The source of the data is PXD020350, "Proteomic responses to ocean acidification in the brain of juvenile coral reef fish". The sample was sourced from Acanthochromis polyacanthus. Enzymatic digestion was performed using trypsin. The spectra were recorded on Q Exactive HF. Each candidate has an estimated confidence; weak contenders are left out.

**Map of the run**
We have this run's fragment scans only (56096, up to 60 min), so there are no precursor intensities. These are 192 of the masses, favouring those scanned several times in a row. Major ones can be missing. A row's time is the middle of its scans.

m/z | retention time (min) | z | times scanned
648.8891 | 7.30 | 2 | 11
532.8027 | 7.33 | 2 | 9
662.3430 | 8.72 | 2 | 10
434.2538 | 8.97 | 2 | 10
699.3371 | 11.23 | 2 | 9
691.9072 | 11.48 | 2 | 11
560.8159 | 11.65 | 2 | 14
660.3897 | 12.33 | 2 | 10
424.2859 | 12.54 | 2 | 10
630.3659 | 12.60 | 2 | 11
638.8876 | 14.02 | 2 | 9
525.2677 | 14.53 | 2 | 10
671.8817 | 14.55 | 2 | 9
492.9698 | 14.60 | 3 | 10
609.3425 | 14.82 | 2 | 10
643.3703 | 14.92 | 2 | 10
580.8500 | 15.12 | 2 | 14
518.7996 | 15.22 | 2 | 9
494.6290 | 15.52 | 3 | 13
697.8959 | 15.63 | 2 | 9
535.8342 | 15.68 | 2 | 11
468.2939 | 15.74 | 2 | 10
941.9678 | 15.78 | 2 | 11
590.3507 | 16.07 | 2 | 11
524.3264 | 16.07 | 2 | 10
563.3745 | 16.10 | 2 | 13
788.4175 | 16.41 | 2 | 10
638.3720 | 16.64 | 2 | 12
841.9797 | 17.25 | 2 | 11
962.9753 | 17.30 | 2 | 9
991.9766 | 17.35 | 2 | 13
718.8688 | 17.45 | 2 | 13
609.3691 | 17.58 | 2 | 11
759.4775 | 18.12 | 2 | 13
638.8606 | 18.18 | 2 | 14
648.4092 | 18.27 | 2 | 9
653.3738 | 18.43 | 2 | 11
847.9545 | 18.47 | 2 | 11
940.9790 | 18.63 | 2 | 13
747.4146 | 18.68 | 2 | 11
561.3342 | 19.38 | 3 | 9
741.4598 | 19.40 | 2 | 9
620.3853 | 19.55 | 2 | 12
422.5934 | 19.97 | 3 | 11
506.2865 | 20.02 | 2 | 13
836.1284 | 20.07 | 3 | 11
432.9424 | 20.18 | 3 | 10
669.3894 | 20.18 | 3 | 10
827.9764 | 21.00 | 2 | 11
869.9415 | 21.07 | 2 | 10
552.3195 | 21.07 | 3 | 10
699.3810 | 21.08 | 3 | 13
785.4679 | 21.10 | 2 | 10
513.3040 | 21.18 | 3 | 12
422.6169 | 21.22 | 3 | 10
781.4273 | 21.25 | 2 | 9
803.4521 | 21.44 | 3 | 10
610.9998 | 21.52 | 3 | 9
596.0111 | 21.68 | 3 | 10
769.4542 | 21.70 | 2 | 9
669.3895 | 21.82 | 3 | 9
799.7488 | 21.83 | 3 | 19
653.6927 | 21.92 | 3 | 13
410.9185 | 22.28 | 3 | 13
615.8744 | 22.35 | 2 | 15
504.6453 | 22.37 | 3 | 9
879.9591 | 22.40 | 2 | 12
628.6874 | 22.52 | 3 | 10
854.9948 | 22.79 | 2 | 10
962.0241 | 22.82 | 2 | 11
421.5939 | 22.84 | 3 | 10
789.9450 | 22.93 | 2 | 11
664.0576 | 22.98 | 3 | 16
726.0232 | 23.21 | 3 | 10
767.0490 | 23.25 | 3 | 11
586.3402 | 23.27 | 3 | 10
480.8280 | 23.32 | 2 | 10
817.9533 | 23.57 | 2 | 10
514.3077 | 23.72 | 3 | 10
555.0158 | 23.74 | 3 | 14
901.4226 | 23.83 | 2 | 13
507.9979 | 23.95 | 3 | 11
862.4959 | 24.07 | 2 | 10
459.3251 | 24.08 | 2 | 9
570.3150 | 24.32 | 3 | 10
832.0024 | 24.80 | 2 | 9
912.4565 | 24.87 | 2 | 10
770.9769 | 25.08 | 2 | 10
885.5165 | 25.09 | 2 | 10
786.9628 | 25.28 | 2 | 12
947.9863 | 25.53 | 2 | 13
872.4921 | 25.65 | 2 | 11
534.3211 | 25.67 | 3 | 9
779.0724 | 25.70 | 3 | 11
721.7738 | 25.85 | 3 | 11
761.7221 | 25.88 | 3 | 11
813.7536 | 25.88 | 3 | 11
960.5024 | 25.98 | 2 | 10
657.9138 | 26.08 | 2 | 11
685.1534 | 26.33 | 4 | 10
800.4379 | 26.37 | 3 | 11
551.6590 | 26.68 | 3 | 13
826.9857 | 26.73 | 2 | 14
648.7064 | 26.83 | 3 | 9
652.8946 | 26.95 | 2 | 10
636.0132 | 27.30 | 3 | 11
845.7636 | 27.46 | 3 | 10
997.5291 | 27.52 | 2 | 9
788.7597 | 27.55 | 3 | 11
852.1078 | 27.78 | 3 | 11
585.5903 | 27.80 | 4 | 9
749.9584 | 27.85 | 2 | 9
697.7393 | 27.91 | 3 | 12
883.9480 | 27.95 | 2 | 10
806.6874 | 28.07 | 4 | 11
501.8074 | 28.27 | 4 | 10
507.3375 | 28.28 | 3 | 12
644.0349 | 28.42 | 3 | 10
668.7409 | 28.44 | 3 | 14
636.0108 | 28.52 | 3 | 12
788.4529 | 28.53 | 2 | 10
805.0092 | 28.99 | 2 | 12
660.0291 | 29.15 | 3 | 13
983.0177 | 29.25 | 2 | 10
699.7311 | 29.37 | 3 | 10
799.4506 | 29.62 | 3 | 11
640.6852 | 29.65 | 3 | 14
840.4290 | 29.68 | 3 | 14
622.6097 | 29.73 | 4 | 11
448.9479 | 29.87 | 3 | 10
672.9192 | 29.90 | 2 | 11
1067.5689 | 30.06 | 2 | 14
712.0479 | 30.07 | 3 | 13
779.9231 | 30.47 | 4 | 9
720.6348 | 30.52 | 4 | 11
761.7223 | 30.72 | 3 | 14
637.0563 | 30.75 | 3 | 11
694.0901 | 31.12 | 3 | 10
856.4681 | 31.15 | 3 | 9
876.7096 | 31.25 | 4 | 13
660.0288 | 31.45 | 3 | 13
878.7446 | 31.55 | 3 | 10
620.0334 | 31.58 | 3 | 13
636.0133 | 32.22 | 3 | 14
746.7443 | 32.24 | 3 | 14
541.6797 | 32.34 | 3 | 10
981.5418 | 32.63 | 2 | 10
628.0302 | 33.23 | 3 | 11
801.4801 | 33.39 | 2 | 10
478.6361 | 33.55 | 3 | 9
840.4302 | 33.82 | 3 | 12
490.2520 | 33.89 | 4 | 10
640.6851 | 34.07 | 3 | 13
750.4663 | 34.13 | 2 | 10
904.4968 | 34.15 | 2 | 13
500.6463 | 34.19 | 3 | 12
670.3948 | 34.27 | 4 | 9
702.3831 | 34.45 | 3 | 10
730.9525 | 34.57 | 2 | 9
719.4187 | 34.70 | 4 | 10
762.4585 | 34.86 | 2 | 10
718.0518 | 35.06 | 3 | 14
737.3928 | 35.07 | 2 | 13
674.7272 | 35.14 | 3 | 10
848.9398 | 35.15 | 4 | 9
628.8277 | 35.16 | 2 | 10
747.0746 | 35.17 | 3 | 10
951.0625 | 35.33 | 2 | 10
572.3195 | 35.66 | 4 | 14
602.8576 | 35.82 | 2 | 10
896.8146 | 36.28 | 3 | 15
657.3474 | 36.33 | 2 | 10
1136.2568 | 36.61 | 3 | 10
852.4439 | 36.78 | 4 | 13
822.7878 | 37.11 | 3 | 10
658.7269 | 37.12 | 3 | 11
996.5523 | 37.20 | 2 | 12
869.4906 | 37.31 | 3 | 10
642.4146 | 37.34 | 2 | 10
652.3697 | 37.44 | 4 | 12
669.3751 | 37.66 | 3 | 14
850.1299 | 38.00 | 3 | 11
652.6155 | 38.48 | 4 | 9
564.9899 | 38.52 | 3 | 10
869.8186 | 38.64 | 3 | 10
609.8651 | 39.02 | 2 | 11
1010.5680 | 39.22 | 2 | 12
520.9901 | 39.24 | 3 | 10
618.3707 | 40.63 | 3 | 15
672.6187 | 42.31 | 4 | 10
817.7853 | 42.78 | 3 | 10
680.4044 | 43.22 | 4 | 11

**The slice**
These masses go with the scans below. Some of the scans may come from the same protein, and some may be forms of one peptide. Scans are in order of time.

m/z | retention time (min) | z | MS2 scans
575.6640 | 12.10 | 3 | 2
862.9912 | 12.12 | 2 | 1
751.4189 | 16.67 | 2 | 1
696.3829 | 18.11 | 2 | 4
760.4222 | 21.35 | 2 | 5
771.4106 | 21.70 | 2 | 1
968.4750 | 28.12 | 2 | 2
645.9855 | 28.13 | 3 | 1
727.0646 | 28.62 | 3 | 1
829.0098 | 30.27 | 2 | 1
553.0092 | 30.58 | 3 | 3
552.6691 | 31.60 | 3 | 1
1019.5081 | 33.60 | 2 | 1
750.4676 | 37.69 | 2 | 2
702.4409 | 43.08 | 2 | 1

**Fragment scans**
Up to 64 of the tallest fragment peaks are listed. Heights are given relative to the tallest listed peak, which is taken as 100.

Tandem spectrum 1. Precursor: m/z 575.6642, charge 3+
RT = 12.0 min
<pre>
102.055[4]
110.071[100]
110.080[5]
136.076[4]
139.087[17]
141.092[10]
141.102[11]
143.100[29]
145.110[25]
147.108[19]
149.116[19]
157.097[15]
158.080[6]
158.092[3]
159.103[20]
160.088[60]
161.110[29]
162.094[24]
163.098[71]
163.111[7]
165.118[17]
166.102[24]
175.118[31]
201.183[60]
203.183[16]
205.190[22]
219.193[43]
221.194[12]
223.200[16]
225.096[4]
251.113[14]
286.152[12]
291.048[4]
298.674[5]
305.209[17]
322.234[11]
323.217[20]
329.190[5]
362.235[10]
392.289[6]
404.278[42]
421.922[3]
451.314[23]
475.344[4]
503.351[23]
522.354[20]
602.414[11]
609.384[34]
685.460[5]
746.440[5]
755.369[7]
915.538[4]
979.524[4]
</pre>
Interpreted peaks:
- Imm-E, 102.055
- Imm-H, 110.071
- intact tag, 305.209
- b1, 404.278
- y1, 451.314
- a2, 475.344
- b2, 503.351
- y2, 522.354
- b3, 602.414
- y3, 609.384
- b4-H2O, 685.460
- y4, 746.440
- b6-CH4SO, 915.538
- b6, 979.524
Top hit: (+304.21)-VVVTM(+15.99)EHSAK(+304.21)
Conf.: near certain
Protein: Succinyl-CoA:3-ketoacid-coenzyme A transferase (A0A3Q1FSP5)

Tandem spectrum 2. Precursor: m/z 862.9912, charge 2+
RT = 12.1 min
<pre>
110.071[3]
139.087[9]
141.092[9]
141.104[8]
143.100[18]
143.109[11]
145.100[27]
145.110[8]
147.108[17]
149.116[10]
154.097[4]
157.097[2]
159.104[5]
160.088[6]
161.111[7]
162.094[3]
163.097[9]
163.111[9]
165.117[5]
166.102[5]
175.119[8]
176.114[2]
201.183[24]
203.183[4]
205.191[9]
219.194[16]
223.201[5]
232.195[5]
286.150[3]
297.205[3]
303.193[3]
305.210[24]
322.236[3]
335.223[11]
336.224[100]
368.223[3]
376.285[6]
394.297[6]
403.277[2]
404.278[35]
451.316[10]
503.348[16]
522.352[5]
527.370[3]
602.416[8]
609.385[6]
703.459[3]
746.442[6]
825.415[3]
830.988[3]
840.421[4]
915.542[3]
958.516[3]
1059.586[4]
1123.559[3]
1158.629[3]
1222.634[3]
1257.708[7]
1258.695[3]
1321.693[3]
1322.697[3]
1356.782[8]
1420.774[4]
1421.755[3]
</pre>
The same neutral mass as scan 1, in a different charge state and at about the same time. The peaks in common include scan 1's b1, b2, b3, y1, y2, y3 and y4.
Interpreted peaks:
- Imm-H, 110.071
- intact tag, 305.210
- a1, 376.285
- b1, 404.278
- y1, 451.316
- b2, 503.348
- y2, 522.352
- b3, 602.416
- y3, 609.385
- b4, 703.459
- y4, 746.442
- precursor-CH4SO 2+, 830.988
- b6-CH4SO, 915.542
- y6-CH4SO, 958.516
- y7, 1123.559
- y8-CH4SO, 1158.629
- y8, 1222.634
- y9-CH4SO, 1257.708
- y9, 1321.693
- y9 M+1, 1322.697
Top hit: (+304.21)-VVVTM(+15.99)EHSAK(+304.21)
Conf.: near certain
Protein: Succinyl-CoA:3-ketoacid-coenzyme A transferase (A0A3Q1FSP5)

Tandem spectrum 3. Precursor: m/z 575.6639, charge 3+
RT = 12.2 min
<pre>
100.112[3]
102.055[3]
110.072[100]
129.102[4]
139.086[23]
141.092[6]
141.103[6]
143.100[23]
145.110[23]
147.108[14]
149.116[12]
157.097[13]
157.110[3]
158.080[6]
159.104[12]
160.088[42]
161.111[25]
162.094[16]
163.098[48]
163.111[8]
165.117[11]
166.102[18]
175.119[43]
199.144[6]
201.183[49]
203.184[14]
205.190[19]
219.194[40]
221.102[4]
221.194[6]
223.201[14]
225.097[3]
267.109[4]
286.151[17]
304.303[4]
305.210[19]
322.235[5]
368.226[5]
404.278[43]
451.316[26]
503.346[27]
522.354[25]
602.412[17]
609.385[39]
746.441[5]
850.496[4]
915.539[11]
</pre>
The same precursor as scan 1 and at about the same time. Recurring here: that scan's b1, b2, b3, y1, y2, y3 and y4.
Interpreted peaks:
- Imm-E, 102.055
- Imm-H, 110.072
- intact tag, 305.210
- b1, 404.278
- y1, 451.316
- b2, 503.346
- y2, 522.354
- b3, 602.412
- y3, 609.385
- y4, 746.441
- b5, 850.496
- b6-CH4SO, 915.539
Top hit: (+304.21)-VVVTM(+15.99)EHSAK(+304.21)
Conf.: near certain
Protein: Succinyl-CoA:3-ketoacid-coenzyme A transferase (A0A3Q1FSP5)

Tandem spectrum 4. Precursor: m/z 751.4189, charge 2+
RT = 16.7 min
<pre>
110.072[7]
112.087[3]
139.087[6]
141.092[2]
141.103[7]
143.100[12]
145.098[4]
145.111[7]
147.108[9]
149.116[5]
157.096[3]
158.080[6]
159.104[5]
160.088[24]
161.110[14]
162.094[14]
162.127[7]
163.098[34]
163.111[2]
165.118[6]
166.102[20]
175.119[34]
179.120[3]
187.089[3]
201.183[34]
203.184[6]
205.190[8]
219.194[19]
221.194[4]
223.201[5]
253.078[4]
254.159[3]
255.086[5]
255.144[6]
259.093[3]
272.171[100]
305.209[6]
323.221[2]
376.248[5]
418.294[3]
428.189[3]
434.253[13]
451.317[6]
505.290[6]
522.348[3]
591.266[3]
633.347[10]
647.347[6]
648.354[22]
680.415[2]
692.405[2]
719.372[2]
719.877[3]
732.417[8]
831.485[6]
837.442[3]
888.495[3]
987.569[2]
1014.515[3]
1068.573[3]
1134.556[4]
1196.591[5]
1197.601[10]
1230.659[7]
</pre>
Interpreted peaks:
- Imm-R-NH3, 112.087
- y1, 175.119
- y2-H2O, 254.159
- y2-NH3, 255.144
- y2, 272.171
- intact tag, 305.209
- b1, 434.253
- b2, 505.290
- b3, 633.347
- b4, 732.417
- b5, 831.485
- b6, 888.495
- b7, 987.569
- y10, 1068.573
- b9, 1230.659
Top hit: (+304.21)-EAQVVGVQDPR
Conf.: near certain
Protein: Medium-chain acyl-CoA ligase ACSF2, mitochondrial (A0A3Q1GP91)

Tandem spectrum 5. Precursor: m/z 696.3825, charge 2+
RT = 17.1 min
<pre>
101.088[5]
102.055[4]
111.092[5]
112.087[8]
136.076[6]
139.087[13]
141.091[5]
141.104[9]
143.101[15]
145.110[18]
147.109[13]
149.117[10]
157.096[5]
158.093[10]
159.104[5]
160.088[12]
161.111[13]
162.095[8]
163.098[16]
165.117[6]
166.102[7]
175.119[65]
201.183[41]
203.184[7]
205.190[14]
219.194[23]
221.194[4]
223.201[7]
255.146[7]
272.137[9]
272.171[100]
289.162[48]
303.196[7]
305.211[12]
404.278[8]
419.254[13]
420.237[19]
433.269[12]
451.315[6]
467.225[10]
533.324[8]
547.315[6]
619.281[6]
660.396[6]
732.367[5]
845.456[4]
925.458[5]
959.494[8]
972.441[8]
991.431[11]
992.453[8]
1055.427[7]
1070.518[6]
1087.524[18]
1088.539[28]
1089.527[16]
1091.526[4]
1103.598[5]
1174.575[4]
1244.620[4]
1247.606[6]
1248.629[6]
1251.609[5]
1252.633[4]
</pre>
Interpreted peaks:
- Imm-R-NH3, 112.087
- y1-NH3, 158.093
- y1, 175.119
- y2-NH3, 272.137
- y2, 289.162
- intact tag, 305.211
- b1, 433.269
- b2, 547.315
- y6, 619.281
- b3, 660.396
- y7, 732.367
- y8, 845.456
- y9, 959.494
- b8, 1103.598
Top hit: (+304.21)-QNLLSAGDNR
Conf.: near certain
Protein: SNF2 related chromatin remodeling ATPase 5 (A0A3Q1F5Y2)

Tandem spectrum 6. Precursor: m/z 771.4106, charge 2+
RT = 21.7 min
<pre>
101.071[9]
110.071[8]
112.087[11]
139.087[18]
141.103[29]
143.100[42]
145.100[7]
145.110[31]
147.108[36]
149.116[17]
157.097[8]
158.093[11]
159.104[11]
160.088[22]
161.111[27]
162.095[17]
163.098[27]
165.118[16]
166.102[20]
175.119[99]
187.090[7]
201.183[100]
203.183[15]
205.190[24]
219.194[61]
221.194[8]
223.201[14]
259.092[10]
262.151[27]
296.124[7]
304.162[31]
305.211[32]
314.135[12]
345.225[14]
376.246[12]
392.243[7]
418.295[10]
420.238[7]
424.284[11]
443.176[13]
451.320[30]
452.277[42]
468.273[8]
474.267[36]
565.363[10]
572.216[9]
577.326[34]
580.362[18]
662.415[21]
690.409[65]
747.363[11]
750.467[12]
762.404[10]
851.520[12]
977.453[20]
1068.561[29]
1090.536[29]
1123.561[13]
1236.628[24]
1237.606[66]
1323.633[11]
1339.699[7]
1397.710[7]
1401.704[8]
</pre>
Interpreted peaks:
- Imm-R-NH3, 112.087
- y1-NH3, 158.093
- y1, 175.119
- y2, 304.162
- intact tag, 305.211
- a1, 424.284
- b1, 452.277
- b2, 565.363
- y6, 747.363
- precursor-H2O 2+, 762.404
- y8, 977.453
- y9, 1090.536
Top hit: (+304.21)-FITENTVEER
Conf.: near certain
Protein: SNF2 related chromatin remodeling ATPase 5 (A0A3Q1F5Y2)

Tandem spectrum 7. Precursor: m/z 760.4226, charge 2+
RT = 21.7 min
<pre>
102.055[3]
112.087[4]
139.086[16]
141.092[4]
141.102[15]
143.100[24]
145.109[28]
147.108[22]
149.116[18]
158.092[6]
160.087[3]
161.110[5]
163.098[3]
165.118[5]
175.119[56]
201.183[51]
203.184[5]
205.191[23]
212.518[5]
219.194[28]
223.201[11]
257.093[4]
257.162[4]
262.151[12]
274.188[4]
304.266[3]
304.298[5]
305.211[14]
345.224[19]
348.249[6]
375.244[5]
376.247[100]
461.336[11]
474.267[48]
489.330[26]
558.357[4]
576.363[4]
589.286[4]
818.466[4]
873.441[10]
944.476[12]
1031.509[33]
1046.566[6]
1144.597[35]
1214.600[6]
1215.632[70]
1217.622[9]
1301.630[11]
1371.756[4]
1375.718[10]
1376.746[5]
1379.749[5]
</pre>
Interpreted peaks:
- Imm-E, 102.055
- Imm-R-NH3, 112.087
- y1-NH3, 158.092
- y1, 175.119
- y2-NH3, 257.162
- y2, 274.188
- intact tag, 305.211
- y3, 345.224
- a1, 348.249
- b1, 376.247
- a2, 461.336
- y4, 474.267
- b2, 489.330
- b3-H2O, 558.357
- b3, 576.363
- y5, 589.286
- b6, 818.466
- y8, 873.441
- y9, 944.476
- y10, 1031.509
- b8, 1046.566
- y11, 1144.597
Top hit: (+304.21)-ALSAGNIDEAVR
Conf.: near certain
Protein: Stress-induced-phosphoprotein 1 (A0A3Q1GF25)

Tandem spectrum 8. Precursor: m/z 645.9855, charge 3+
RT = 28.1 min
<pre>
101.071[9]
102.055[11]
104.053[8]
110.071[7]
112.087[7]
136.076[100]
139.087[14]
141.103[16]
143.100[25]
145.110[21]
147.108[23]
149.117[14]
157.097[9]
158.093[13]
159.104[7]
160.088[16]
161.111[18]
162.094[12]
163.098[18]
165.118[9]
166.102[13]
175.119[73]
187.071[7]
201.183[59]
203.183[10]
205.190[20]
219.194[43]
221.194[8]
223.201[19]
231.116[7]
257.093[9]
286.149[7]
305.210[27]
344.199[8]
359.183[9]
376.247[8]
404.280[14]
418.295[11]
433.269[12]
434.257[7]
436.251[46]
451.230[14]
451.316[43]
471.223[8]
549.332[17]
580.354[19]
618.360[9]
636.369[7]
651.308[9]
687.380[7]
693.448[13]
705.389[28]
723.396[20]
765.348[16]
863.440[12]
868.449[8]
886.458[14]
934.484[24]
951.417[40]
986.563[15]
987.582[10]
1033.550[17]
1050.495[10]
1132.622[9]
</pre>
Interpreted peaks:
- Imm-E, 102.055
- Imm-M, 104.053
- Imm-R-NH3, 112.087
- Imm-Y, 136.076
- y1-NH3, 158.093
- y1, 175.119
- y2-H2O, 286.149
- intact tag, 305.210
- b1, 436.251
- y3, 451.230
- b2, 549.332
- b3-H2O, 618.360
- b3, 636.369
- y5, 651.308
- b4-H2O, 705.389
- b4, 723.396
- y6, 765.348
- b5-H2O, 868.449
- b5, 886.458
- y8, 951.417
- y9, 1050.495
Top hit: (+304.21)-MISSYVGENAEFER
Conf.: near certain
Protein: Succinyl-CoA:3-ketoacid-coenzyme A transferase (A0A3Q1FSP5)

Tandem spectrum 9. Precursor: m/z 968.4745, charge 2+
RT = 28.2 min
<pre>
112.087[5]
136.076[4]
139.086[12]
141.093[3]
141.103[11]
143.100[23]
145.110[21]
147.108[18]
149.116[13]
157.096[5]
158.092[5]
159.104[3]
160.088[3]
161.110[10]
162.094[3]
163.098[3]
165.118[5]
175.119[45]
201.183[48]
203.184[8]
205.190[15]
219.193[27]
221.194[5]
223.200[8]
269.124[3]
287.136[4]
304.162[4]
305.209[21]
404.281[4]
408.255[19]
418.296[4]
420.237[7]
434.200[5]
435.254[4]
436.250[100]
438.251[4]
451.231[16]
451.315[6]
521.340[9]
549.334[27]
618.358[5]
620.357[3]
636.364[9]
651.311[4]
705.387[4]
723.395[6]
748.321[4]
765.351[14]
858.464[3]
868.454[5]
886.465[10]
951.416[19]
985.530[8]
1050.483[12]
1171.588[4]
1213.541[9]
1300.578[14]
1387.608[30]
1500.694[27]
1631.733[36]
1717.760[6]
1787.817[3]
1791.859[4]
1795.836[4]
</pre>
The same neutral mass as scan 8, in a different charge state and at about the same time. The peaks in common include that scan's b4, b5, y1, y3, y5, y6, y8 and y9.
Interpreted peaks:
- Imm-R-NH3, 112.087
- Imm-Y, 136.076
- internal-VG, 157.096
- y1-NH3, 158.092
- y1, 175.119
- y2-NH3, 287.136
- y2, 304.162
- intact tag, 305.209
- a1, 408.255
- y3-NH3, 434.200
- b1, 436.250
- y3, 451.231
- a2, 521.340
- b2, 549.334
- b3-H2O, 618.358
- b3, 636.364
- y5, 651.311
- b4-H2O, 705.387
- b4, 723.395
- y6-NH3, 748.321
- y6, 765.351
- a5, 858.464
- b5-H2O, 868.454
- b5, 886.465
- y8, 951.416
- b6, 985.530
- y9, 1050.483
- b8, 1171.588
- y10, 1213.541
- y11, 1300.578
- y12, 1387.608
- y13, 1500.694
Top hit: (+304.21)-MISSYVGENAEFER
Conf.: near certain
Protein: Succinyl-CoA:3-ketoacid-coenzyme A transferase (A0A3Q1FSP5)

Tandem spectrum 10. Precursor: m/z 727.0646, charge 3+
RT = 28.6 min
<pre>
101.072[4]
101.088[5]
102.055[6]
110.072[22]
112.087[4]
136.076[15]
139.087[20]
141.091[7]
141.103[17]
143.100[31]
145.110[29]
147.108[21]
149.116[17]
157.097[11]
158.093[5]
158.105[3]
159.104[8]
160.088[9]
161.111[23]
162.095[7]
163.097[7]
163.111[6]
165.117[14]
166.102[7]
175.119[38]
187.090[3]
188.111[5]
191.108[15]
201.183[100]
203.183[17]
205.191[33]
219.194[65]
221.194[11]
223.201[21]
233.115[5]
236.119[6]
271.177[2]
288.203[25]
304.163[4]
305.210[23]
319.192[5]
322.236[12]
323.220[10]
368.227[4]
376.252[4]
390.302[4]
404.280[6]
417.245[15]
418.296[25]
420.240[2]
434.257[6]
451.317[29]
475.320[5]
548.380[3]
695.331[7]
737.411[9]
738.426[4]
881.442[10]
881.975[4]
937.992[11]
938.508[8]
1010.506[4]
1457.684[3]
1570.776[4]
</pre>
Interpreted peaks:
- Imm-E, 102.055
- Imm-R-NH3, 112.087
- Imm-Y, 136.076
- y1-NH3, 158.093
- y1, 175.119
- y2-NH3, 271.177
- y2, 288.203
- intact tag, 305.210
- a1, 390.302
- y3, 417.245
- b1, 418.296
- b2, 475.320
- y5, 695.331
- b4, 737.411
- y7, 881.442
- b10 2+, 881.975
- b11-NH3 2+, 937.992
Top hit: (+304.21)-LGFDK(+304.21)ESVYDELR
Conf.: near certain
Protein: SNF2 related chromatin remodeling ATPase 5 (A0A3Q1F5Y2)

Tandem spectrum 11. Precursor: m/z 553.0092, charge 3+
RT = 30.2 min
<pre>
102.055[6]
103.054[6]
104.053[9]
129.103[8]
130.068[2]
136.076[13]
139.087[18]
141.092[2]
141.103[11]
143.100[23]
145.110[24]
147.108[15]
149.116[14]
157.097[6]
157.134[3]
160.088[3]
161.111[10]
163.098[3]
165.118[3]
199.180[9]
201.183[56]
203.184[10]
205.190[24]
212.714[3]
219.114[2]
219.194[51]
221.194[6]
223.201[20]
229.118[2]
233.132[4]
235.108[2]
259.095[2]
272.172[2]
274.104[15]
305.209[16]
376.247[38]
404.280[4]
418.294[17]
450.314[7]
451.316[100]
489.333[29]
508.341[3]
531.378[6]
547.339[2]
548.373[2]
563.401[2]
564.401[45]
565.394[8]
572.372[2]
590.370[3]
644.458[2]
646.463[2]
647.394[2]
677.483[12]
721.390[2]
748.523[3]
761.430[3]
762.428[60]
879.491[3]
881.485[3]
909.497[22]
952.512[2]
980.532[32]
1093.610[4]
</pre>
Interpreted peaks:
- internal-TGD, 274.104
- intact tag, 305.209
- b1, 376.247
- y1, 451.316
- b2, 489.333
- precursor-NH3 3+, 547.339
- y2, 564.401
- b3-H2O, 572.372
- b3, 590.370
- b4, 647.394
- y3, 677.483
- y4, 748.523
- b5, 762.428
- b6, 909.497
- b7, 980.532
- b8, 1093.610
Top hit: (+304.21)-AITGDFALIK(+304.21)
Conf.: near certain
Protein: Succinyl-CoA:3-ketoacid-coenzyme A transferase (A0A3Q1FSP5)

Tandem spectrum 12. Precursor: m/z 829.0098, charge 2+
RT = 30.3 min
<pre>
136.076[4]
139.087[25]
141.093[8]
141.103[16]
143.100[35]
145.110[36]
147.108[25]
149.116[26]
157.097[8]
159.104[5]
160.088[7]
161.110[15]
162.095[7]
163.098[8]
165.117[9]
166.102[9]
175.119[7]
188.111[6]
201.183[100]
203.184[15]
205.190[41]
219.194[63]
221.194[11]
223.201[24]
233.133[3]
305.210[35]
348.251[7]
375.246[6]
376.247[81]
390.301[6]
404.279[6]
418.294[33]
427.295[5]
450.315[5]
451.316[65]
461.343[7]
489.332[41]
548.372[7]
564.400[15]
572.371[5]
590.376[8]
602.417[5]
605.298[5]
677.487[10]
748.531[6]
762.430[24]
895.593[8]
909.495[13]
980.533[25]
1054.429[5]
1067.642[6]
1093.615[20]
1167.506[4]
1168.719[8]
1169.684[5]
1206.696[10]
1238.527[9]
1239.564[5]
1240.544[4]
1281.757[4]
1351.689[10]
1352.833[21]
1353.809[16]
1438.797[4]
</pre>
Same neutral mass as scan 11, in a different charge state and at about the same time. Shared peaks include scan 11's b5, b6, b7, b8, y1, y2, y3 and y4.
Interpreted peaks:
- intact tag, 305.210
- a1, 348.251
- b1, 376.247
- y1, 451.316
- a2, 461.343
- b2, 489.332
- y2, 564.400
- b3-H2O, 572.371
- b3, 590.376
- y3, 677.487
- y4, 748.531
- b5, 762.430
- y5, 895.593
- b6, 909.495
- b7, 980.533
- y7, 1067.642
- b8, 1093.615
- b9, 1206.696
- y9, 1281.757
Top hit: (+304.21)-AITGDFALIK(+304.21)
Conf.: near certain
Protein: Succinyl-CoA:3-ketoacid-coenzyme A transferase (A0A3Q1FSP5)

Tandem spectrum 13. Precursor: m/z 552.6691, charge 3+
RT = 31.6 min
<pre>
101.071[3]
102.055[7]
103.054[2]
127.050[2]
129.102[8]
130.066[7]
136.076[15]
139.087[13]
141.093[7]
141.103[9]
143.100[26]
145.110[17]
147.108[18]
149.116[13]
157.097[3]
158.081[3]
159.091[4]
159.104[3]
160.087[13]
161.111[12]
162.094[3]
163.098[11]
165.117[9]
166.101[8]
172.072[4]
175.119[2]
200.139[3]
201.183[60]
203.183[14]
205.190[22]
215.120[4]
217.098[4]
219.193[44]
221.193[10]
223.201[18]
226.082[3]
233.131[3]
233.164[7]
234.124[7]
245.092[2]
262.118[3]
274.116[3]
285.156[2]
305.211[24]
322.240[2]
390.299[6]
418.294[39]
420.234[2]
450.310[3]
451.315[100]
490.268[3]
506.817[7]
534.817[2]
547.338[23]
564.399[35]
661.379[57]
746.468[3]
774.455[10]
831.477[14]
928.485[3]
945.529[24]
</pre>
Interpreted peaks:
- Imm-E, 102.055
- internal-NLG, 285.156
- intact tag, 305.211
- a1, 390.299
- b1, 418.294
- y1, 451.315
- b2, 547.338
- y2, 564.399
- b3, 661.379
- a4, 746.468
- b4, 774.455
- b5, 831.477
- b6-NH3, 928.485
- b6, 945.529
Top hit: (+304.21)-LENLGNFIK(+304.21)
Conf.: near certain
Protein: Calponin (A0A3Q1G356)

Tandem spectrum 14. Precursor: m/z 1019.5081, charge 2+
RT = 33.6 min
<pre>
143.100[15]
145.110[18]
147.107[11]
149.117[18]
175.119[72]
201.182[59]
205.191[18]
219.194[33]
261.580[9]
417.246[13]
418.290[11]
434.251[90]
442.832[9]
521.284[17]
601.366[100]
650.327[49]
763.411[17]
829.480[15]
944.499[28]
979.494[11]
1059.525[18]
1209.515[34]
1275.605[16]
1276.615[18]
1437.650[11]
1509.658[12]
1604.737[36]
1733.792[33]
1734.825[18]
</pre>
Interpreted peaks:
- y1, 175.119
- y3, 417.246
- b1, 434.251
- b2, 521.284
- y5, 601.366
- b3, 650.327
- b4, 763.411
- y7, 829.480
- y8, 944.499
- b6, 979.494
- y9, 1059.525
- y11, 1275.605
- y11 M+1, 1276.615
- b10, 1437.650
- y14, 1604.737
- b13, 1734.825
Top hit: (+304.21)-ESEITDDDIDAILER
Conf.: near certain
Protein: SNF2 related chromatin remodeling ATPase 5 (A0A3Q1F5Y2)

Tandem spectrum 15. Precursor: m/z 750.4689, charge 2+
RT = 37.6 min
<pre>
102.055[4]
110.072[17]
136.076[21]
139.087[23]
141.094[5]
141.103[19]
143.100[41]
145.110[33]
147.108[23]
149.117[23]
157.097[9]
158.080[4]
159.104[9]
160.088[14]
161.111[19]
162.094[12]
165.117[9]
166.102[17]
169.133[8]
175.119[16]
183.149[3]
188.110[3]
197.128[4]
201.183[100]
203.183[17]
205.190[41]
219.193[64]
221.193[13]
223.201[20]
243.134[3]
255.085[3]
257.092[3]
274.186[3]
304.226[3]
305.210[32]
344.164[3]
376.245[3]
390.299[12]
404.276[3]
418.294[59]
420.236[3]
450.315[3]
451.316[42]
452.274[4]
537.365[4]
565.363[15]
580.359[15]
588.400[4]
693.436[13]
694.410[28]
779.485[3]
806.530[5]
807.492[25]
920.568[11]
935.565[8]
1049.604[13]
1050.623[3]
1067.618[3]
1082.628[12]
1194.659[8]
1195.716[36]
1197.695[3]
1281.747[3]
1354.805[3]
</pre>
Interpreted peaks:
- Imm-E, 102.055
- intact tag, 305.210
- a1, 390.299
- b1, 418.294
- y1, 451.316
- a2, 537.365
- b2, 565.363
- y2, 580.359
- y3, 693.436
- b3, 694.410
- y4, 806.530
- b4, 807.492
- b5, 920.568
- y5, 935.565
- b6, 1049.604
- y6, 1082.628
Top hit: (+304.21)-LFELLEK(+304.21)
Conf.: toss-up
Lower-ranked matches: (+304.21)-IFEILEK(+304.21) (toss-up)
The sequence fits with Ile and with Leu.
Protein: SNF2 related chromatin remodeling ATPase 5 (A0A3Q1F5Y2)

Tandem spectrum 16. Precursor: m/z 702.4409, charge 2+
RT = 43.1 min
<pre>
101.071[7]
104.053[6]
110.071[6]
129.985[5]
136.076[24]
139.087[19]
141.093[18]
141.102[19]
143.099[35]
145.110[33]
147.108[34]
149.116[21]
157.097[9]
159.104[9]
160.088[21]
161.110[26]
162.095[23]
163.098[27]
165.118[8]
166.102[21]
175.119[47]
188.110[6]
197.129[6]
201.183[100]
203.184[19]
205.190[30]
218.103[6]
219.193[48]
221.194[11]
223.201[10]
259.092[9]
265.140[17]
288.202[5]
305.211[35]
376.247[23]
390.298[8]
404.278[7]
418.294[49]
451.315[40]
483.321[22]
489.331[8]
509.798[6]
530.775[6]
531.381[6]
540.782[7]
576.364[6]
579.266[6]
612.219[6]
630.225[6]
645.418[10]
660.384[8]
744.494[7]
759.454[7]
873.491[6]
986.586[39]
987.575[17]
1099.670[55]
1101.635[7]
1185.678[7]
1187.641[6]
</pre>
Interpreted peaks:
- Imm-Q, 101.071
- Imm-M, 104.053
- y1, 175.119
- y2, 288.202
- intact tag, 305.211
- a1, 390.298
- b1, 418.294
- b2, 531.381
- b3, 645.418
- y5, 660.384
- b4, 744.494
- y6, 759.454
- y7, 873.491
- y8, 986.586
Top hit: (+304.21)-LLNVLMQLR
Conf.: near certain
Protein: SNF2 related chromatin remodeling ATPase 5 (A0A3Q1F5Y2)

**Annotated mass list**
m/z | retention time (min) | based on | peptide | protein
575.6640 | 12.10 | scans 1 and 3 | (+304.21)-VVVTM(+15.99)EHSAK(+304.21) | Succinyl-CoA:3-ketoacid-coenzyme A transferase (A0A3Q1FSP5)
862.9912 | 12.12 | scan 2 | (+304.21)-VVVTM(+15.99)EHSAK(+304.21) | Succinyl-CoA:3-ketoacid-coenzyme A transferase (A0A3Q1FSP5)
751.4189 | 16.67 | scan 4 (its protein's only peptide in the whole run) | (+304.21)-EAQVVGVQDPR | Medium-chain acyl-CoA ligase ACSF2, mitochondrial (A0A3Q1GP91) (rests on one peptide)
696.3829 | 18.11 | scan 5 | (+304.21)-QNLLSAGDNR | SNF2 related chromatin remodeling ATPase 5 (A0A3Q1F5Y2)
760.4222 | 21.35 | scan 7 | (+304.21)-ALSAGNIDEAVR | Stress-induced-phosphoprotein 1 (A0A3Q1GF25)
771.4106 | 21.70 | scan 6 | (+304.21)-FITENTVEER | SNF2 related chromatin remodeling ATPase 5 (A0A3Q1F5Y2)
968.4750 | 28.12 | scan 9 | (+304.21)-MISSYVGENAEFER | Succinyl-CoA:3-ketoacid-coenzyme A transferase (A0A3Q1FSP5)
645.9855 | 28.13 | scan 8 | (+304.21)-MISSYVGENAEFER | Succinyl-CoA:3-ketoacid-coenzyme A transferase (A0A3Q1FSP5)
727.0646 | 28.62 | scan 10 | (+304.21)-LGFDK(+304.21)ESVYDELR | SNF2 related chromatin remodeling ATPase 5 (A0A3Q1F5Y2)
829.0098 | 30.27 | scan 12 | (+304.21)-AITGDFALIK(+304.21) | Succinyl-CoA:3-ketoacid-coenzyme A transferase (A0A3Q1FSP5)
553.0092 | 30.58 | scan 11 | (+304.21)-AITGDFALIK(+304.21) | Succinyl-CoA:3-ketoacid-coenzyme A transferase (A0A3Q1FSP5)
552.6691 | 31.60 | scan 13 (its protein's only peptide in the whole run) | (+304.21)-LENLGNFIK(+304.21) | Calponin (A0A3Q1G356) (rests on one peptide)
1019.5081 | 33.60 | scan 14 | (+304.21)-ESEITDDDIDAILER | SNF2 related chromatin remodeling ATPase 5 (A0A3Q1F5Y2)
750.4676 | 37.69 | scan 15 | (+304.21)-LFELLEK(+304.21) (I or L uncertain) | SNF2 related chromatin remodeling ATPase 5 (A0A3Q1F5Y2)
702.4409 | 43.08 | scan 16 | (+304.21)-LLNVLMQLR | SNF2 related chromatin remodeling ATPase 5 (A0A3Q1F5Y2)

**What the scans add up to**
- Scans 1, 2, 3, 8, 9, 11 and 12: 3 peptides of Succinyl-CoA:3-ketoacid-coenzyme A transferase (A0A3Q1FSP5). These scans cover residues 120-133, 211-220 and 446-455 of its 587 residues.
- Scans 5, 6, 10, 14, 15 and 16: 6 peptides of SNF2 related chromatin remodeling ATPase 5 (A0A3Q1F5Y2). These scans cover residues 116-125, 429-437, 590-599, 649-663, 764-770 and 945-957 of its 1036 residues.